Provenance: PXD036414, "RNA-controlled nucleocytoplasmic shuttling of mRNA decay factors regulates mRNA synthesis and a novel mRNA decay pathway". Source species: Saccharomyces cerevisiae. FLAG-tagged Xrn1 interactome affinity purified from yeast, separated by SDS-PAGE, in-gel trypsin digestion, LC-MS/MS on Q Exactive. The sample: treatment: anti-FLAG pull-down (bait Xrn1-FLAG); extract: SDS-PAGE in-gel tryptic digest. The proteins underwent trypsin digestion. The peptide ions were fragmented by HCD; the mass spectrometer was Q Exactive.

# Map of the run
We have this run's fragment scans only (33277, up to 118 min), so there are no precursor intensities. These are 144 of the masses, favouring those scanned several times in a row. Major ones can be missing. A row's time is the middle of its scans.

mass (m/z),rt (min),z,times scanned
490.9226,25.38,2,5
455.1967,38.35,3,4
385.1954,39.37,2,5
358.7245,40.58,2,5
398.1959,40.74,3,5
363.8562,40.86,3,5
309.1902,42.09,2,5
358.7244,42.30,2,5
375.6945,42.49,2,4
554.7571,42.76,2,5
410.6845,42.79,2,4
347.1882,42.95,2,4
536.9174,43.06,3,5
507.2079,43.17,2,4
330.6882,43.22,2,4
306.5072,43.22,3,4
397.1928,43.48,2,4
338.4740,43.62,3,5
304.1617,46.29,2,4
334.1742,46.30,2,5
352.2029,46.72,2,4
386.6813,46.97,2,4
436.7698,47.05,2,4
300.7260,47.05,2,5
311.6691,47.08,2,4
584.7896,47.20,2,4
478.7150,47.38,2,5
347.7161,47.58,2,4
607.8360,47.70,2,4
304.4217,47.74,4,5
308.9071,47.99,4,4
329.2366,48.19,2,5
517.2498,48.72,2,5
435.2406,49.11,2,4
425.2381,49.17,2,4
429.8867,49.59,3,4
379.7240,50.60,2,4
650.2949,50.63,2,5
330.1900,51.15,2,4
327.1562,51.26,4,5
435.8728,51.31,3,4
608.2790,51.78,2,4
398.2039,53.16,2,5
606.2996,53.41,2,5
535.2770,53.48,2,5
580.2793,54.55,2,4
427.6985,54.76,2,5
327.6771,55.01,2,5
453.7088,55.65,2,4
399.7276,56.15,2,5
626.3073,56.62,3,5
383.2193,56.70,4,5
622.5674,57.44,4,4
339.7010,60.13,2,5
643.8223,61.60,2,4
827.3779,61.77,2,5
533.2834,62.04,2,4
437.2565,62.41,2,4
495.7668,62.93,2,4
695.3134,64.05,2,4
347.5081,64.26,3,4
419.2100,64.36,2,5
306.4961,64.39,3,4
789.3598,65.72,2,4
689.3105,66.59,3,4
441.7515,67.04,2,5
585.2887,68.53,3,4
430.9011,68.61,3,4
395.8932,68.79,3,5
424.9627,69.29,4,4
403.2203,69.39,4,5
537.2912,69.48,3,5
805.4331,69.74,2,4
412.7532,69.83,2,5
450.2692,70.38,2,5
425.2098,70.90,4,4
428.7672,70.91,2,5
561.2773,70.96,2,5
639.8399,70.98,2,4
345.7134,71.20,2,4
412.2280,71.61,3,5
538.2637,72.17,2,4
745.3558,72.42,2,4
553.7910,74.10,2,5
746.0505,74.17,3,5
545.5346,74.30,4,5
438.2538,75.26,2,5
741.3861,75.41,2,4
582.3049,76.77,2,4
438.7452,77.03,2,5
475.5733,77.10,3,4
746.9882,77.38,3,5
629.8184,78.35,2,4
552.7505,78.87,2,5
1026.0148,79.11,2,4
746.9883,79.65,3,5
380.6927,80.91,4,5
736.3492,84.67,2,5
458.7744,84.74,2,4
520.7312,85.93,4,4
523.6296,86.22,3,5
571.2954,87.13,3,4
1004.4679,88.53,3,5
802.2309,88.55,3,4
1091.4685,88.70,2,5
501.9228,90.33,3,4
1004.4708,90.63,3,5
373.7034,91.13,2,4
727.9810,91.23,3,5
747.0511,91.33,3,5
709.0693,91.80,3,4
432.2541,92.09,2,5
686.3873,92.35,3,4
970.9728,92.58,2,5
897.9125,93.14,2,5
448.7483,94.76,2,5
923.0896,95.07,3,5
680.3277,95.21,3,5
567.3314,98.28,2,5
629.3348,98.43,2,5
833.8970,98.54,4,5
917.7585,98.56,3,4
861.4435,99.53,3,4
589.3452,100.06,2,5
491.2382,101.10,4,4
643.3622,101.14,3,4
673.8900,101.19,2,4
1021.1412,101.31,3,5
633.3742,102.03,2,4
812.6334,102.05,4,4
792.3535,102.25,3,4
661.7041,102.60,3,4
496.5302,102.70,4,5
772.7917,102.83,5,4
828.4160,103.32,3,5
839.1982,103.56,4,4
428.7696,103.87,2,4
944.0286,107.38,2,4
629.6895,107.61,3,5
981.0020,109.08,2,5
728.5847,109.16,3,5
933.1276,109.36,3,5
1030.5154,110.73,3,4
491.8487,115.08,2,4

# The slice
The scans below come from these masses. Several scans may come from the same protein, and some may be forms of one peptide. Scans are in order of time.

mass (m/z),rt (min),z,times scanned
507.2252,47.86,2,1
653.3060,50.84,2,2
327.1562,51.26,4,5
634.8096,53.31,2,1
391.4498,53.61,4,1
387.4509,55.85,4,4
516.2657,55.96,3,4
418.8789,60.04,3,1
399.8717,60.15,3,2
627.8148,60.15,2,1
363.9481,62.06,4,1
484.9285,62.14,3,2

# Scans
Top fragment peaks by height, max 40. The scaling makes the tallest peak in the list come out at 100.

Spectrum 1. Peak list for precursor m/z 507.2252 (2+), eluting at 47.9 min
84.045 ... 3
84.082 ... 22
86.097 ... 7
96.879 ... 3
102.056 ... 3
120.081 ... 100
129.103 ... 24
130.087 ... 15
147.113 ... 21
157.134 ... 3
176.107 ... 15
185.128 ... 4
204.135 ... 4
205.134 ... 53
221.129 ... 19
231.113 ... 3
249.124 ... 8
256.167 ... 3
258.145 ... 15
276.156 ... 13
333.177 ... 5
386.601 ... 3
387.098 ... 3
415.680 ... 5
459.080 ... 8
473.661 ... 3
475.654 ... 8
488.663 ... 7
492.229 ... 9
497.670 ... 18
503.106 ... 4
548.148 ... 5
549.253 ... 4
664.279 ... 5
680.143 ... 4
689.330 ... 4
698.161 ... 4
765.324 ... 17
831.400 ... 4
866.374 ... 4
Proposed peptides:
1) FTTD(cam)SEEK (45%)
2) FTTDSE(cam)EK (30%)
The doubt is over which residue is modified.
Source protein: 5'-3' exoribonuclease 1 (XRN1, P22147), if the peptide is right
Identified fragments for the first candidate: imm. E-H2O = 84.045; imm. K-NH3 = 84.082; imm. E = 102.056; imm. F = 120.081; y1-H2O = 129.103; y1-NH3 = 130.087; y1 = 147.113; a2 = 221.129; b2-H2O = 231.113; b2 = 249.124; y2-H2O = 258.145; y2 = 276.156; y4 = 492.229; y5 = 664.279; y6 = 765.324; y7 = 866.374

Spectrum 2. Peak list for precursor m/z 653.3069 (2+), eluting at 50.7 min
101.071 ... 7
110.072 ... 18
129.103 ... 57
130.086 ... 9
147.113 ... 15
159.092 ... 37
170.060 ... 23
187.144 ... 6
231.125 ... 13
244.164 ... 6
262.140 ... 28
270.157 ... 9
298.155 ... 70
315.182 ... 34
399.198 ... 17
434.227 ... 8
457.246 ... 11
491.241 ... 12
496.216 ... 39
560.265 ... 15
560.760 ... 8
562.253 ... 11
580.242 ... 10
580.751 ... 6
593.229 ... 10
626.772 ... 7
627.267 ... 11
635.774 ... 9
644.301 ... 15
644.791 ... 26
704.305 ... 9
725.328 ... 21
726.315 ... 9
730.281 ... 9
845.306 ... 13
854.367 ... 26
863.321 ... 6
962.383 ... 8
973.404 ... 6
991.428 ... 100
Proposed peptides:
1) WKHEYYHDK (99%)
Source protein: 5'-3' exoribonuclease 1 (XRN1, P22147)
Identified fragments: imm. H = 110.072; y1-H2O = 129.103; y1-NH3 = 130.086; y1 = 147.113; imm. W = 159.092; y2 = 262.140; b2-NH3 = 298.155; b2 = 315.182; y3 = 399.198; b3-H2O = 434.227; y7++ = 496.216; y8++ = 560.265; p-H2O++ = 644.301; p-NH3++ = 644.791; y5 = 725.328; y6 = 854.367; y7 = 991.428

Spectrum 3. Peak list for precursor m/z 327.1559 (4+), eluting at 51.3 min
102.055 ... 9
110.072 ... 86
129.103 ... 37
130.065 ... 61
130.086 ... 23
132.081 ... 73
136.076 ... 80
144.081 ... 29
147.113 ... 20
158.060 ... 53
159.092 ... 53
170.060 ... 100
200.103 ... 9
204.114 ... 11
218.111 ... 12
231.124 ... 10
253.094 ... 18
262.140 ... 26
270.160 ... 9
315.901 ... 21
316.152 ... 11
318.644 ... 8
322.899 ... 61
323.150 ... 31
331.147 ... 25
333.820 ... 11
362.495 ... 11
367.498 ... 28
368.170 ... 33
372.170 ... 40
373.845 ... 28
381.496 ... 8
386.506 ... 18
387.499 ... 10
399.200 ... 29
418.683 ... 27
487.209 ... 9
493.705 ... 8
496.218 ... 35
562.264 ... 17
Same neutral mass as scan 2, at another charge. Shared peaks include scan 2's y1, y2, y3 and y7++.
Proposed peptides:
1) WKHEYYHDK (99%)
Source protein: 5'-3' exoribonuclease 1 (XRN1, P22147)
Identified fragments: imm. E = 102.055; imm. H = 110.072; y1-H2O = 129.103; y1-NH3 = 130.086; imm. Y = 136.076; y1 = 147.113; imm. W = 159.092; y3++ = 200.103; b3-NH3++ = 218.111; int HD = 253.094; y2 = 262.140; p-NH3++++ = 322.899; p-NH3++++ M+1 = 323.150; y7+++ = 331.147; y8+++ = 373.845; y3 = 399.200; y6-H2O++ = 418.683; y7-H2O++ = 487.209; y7++ = 496.218; y4 = 562.264

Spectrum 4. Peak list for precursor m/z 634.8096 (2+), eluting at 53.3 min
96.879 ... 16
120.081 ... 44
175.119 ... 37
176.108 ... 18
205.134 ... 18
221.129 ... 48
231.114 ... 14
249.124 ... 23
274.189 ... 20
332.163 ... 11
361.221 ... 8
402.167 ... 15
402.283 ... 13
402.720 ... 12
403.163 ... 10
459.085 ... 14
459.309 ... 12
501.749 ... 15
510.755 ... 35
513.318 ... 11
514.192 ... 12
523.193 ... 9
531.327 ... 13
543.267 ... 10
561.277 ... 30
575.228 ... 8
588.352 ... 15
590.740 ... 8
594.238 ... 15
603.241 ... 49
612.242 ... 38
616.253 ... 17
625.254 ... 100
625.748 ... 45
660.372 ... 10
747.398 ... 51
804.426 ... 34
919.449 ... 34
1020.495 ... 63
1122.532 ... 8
Proposed peptides:
1) FTTD(cam)SEEKVR (70%)
Source protein: 5'-3' exoribonuclease 1 (XRN1, P22147), if the peptide is right
Identified fragments: imm. F = 120.081; y1 = 175.119; a2 = 221.129; b2-H2O = 231.114; b2 = 249.124; y2 = 274.189; b3-H2O = 332.163; y3 = 402.283; y8-H2O++ = 501.749; y8++ = 510.755; y4-H2O = 513.318; y4 = 531.327; y9++ = 561.277; y5 = 660.372; y6 = 747.398; y7 = 919.449; y8 = 1020.495

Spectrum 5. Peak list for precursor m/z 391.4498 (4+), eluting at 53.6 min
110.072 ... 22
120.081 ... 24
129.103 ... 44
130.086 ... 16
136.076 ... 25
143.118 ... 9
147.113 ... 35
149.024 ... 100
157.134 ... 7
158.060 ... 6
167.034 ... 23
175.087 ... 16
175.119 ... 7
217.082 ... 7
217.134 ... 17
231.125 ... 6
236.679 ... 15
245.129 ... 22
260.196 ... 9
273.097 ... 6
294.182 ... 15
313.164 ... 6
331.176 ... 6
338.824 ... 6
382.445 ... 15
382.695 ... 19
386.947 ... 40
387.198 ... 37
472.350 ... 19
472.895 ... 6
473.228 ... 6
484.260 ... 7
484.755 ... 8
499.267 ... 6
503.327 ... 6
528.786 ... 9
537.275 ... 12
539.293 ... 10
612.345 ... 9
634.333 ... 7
Proposed peptides:
1) W(ox)KHEYYHDKLK (35%)
Source protein: 5'-3' exoribonuclease 1 (XRN1, P22147), if the peptide is right
Identified fragments: imm. H = 110.072; y1-H2O = 129.103; y1-NH3 = 130.086; imm. Y = 136.076; y1 = 147.113; a1 = 175.087; y2 = 260.196; b2-H2O = 313.164; b2 = 331.176; p-H2O++++ = 386.947; p-H2O++++ M+1 = 387.198; b10+++ = 472.895; b10+++ M+1 = 473.228

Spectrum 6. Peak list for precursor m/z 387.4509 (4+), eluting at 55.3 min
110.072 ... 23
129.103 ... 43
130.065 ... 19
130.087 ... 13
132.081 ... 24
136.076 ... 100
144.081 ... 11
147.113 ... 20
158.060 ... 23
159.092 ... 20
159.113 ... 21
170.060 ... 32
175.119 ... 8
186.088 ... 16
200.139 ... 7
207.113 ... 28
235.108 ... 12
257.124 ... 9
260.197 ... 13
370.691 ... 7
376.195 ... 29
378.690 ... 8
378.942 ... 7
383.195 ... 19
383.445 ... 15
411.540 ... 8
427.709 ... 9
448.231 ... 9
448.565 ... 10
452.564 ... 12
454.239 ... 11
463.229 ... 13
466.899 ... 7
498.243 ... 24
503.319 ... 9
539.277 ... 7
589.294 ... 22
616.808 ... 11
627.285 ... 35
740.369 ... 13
Compared with scan 2, this peptide measures about 241.18 Da heavier. The peaks in common include scan 2's y1. Moved by the same mass, divided by the ion's charge: that scan's y2 to 503.319 (y4 here), y7++ to 616.808 (y9++ here).
Proposed peptides:
1) WKHEYYHDKLK (99%)
Source protein: 5'-3' exoribonuclease 1 (XRN1, P22147)
Identified fragments: imm. H = 110.072; y1-H2O = 129.103; y1-NH3 = 130.087; imm. Y = 136.076; y1 = 147.113; imm. W = 159.092; y2 = 260.197; p-NH3++++ = 383.195; p-NH3++++ M+1 = 383.445; y9+++ = 411.540; y10+++ = 454.239; y4 = 503.319; y8-H2O++ = 539.277; y9++ = 616.808

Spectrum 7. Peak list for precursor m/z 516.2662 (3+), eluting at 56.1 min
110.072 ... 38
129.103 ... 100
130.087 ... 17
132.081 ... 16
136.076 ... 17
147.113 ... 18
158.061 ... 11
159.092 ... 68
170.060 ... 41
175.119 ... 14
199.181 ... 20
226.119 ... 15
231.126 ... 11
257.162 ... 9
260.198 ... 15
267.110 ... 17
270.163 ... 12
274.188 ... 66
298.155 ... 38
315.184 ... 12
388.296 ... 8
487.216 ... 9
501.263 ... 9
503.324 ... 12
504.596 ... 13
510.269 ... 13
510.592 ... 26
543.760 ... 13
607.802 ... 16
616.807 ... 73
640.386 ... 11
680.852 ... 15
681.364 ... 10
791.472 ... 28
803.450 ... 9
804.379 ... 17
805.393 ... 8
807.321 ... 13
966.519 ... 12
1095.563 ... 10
The same neutral mass as scan 6, at another charge. The peaks in common include scan 6's y1, y2, y4 and y9++.
Proposed peptides:
1) WKHEYYHDKLK (99%)
Source protein: 5'-3' exoribonuclease 1 (XRN1, P22147)
Identified fragments: imm. H = 110.072; y1-H2O = 129.103; y1-NH3 = 130.087; imm. Y = 136.076; y1 = 147.113; imm. W = 159.092; y2 = 260.198; int HE = 267.110; b2-NH3 = 298.155; b2 = 315.184; y3 = 388.296; y4 = 503.324; p-H2O+++ = 510.269; p-NH3+++ = 510.592; y9-H2O++ = 607.802; y9++ = 616.807; y5 = 640.386; y10++ = 680.852; y6 = 803.450; y7 = 966.519; y8 = 1095.563

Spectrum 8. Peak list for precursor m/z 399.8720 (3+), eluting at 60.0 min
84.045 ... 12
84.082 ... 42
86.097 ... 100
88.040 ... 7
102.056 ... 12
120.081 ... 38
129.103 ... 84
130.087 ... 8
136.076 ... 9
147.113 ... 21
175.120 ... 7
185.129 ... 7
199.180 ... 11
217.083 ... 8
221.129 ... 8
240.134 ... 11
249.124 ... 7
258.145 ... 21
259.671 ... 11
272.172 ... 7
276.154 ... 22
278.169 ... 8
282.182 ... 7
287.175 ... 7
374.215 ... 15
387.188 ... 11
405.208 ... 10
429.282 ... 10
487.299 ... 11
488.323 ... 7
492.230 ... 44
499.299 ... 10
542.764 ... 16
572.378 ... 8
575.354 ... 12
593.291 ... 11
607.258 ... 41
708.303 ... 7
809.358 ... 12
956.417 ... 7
Proposed peptides:
1) LKFTTDSEEK (99%)
Source protein: 5'-3' exoribonuclease 1 (XRN1, P22147)
Identified fragments: imm. E-H2O = 84.045; imm. K-NH3 = 84.082; imm. L/I = 86.097; imm. D = 88.040; imm. E = 102.056; imm. F = 120.081; y1-H2O = 129.103; y1-NH3 = 130.087; y1 = 147.113; int TD = 217.083; int FT-CO = 221.129; int FT = 249.124; y2-H2O = 258.145; y2 = 276.154; b5-H2O++ = 287.175; y3-H2O = 387.188; y4 = 492.230; y9++ = 542.764; y5 = 607.258; y6 = 708.303; y7 = 809.358; y8 = 956.417

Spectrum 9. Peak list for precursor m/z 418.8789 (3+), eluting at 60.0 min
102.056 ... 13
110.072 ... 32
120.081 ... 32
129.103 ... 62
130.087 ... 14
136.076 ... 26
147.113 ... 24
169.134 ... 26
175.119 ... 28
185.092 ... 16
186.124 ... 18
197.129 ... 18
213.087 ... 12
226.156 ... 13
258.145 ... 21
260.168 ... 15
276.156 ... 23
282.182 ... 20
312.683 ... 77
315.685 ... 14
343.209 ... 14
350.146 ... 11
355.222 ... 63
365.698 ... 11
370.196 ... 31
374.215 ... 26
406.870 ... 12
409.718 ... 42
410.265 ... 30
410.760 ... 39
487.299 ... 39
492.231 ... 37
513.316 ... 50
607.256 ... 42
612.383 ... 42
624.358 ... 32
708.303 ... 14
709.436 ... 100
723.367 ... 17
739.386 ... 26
Relative to scan 8, the neutral mass is about 57.02 Da heavier. Recurring here: that scan's y1, y2, y4, y5 and y6.
Proposed peptides:
1) LK(cam)FTTDSEEK (50%)
2) (cam)-LKFTTDSEEK (20%)
The doubt is over which residue is modified.
Source protein: 5'-3' exoribonuclease 1 (XRN1, P22147), if the peptide is right
Identified fragments for the first candidate: imm. E = 102.056; imm. F = 120.081; y1-H2O = 129.103; y1-NH3 = 130.087; y1 = 147.113; y2-H2O = 258.145; y2 = 276.156; b2-NH3 = 282.182; b5-H2O++ = 315.685; y4 = 492.231; y5 = 607.256; y6 = 708.303

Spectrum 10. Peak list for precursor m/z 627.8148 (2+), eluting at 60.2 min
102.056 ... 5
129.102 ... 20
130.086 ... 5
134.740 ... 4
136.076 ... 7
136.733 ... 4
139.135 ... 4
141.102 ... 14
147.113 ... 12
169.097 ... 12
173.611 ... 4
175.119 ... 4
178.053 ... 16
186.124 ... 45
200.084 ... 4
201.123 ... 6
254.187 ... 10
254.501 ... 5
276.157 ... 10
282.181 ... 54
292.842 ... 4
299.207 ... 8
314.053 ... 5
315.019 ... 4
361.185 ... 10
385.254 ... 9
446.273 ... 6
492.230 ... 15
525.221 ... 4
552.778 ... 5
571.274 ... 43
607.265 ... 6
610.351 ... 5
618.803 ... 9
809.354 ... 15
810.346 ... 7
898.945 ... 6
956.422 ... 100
Relative to scan 8, this peptide measures about 57.02 Da heavier. The peaks in common include that scan's y1, y2, y4, y5, y7 and y8. Moved by the same mass, divided by the ion's charge: scan 8's y9++ to 571.274.
Proposed peptides:
1) LK(cam)FTTDSEEK (85%)
Source protein: 5'-3' exoribonuclease 1 (XRN1, P22147)
Identified fragments: imm. E = 102.056; y1-H2O = 129.102; y1-NH3 = 130.086; y1 = 147.113; y2 = 276.157; b2-NH3 = 282.181; b2 = 299.207; b3 = 446.273; y4 = 492.230; y9++ = 571.274; y5 = 607.265; p-H2O++ = 618.803; y7 = 809.354; y8 = 956.422

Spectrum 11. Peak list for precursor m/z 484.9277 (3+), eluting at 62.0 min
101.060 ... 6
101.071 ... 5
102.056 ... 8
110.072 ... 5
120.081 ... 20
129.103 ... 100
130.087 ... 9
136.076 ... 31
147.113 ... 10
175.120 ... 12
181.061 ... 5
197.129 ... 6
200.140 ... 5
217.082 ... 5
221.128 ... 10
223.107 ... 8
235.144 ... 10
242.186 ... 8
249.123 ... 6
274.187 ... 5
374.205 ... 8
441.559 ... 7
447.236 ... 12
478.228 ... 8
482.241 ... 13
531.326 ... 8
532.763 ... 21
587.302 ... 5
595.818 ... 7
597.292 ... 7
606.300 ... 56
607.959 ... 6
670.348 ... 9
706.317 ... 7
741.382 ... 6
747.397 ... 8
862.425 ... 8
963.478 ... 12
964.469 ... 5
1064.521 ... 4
Against scan 8, this peptide measures about 255.17 Da heavier. Shifted by that mass: scan 8's y2 to 531.326 (y4 here), y4 to 747.397 (y6 here), y5 to 862.425 (y7 here), y6 to 963.478 (y8 here), y7 to 1064.521 (y9 here).
Proposed peptides:
1) LKFTTDSEEKVR (99%)
Source protein: 5'-3' exoribonuclease 1 (XRN1, P22147)
Identified fragments: imm. E = 102.056; imm. F = 120.081; y1 = 175.120; int TD = 217.082; int FT-CO = 221.128; b2 = 242.186; int FT = 249.123; y2 = 274.187; y6++ = 374.205; y11+++ = 447.236; y8++ = 482.241; y4 = 531.326; y9++ = 532.763; y10-H2O++ = 597.292; y10++ = 606.300; y11++ = 670.348; y6 = 747.397; y7 = 862.425; y8 = 963.478; y9 = 1064.521

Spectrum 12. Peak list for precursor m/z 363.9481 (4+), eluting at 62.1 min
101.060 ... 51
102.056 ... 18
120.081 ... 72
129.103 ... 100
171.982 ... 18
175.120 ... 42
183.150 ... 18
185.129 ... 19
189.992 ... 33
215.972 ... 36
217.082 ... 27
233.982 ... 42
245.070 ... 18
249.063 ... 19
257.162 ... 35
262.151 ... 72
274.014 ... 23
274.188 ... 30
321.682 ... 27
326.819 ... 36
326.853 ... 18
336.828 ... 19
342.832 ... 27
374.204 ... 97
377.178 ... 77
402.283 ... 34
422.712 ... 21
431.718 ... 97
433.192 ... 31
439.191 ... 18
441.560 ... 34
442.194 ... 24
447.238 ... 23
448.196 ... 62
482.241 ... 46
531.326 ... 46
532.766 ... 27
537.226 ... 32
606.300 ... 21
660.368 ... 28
The same neutral mass as scan 11, at another charge and at about the same time. The peaks in common include that scan's y1, y2, y4, y6++, y8++, y9++, y10++ and y11+++.
Proposed peptides:
1) LKFTTDSEEKVR (99%)
Source protein: 5'-3' exoribonuclease 1 (XRN1, P22147)
Identified fragments: imm. E = 102.056; imm. F = 120.081; y1 = 175.120; int TD = 217.082; y2-NH3 = 257.162; y2 = 274.188; y5-H2O++ = 321.682; y6++ = 374.204; y3 = 402.283; y7-H2O++ = 422.712; y7++ = 431.718; y11+++ = 447.238; y8++ = 482.241; y4 = 531.326; y9++ = 532.766; y10++ = 606.300; y5 = 660.368

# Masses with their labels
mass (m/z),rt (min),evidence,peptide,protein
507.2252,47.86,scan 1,FTTD(cam)SEEK (only a guess),"XRN1, if the peptide is right"
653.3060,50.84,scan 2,WKHEYYHDK,XRN1
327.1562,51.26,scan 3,WKHEYYHDK,XRN1
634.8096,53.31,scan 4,FTTD(cam)SEEKVR (uncertain),"XRN1, if the peptide is right"
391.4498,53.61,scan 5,W(ox)KHEYYHDKLK (only a guess),"XRN1, if the peptide is right"
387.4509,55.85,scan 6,WKHEYYHDKLK,XRN1
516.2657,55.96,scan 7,WKHEYYHDKLK,XRN1
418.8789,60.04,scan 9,LK(cam)FTTDSEEK (uncertain),"XRN1, if the peptide is right"
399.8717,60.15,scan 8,LKFTTDSEEK,XRN1
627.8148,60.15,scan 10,LK(cam)FTTDSEEK,XRN1
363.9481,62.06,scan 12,LKFTTDSEEKVR,XRN1
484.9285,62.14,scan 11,LKFTTDSEEKVR,XRN1

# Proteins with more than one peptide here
- Scans 2, 3, 6, 7, 8, 10, 11 and 12: 4 peptides of 5'-3' exoribonuclease 1 (XRN1, P22147). These scans cover residues 511-531 of its 1528 residues. Scans 1, 4, 5 and 9 may belong here too.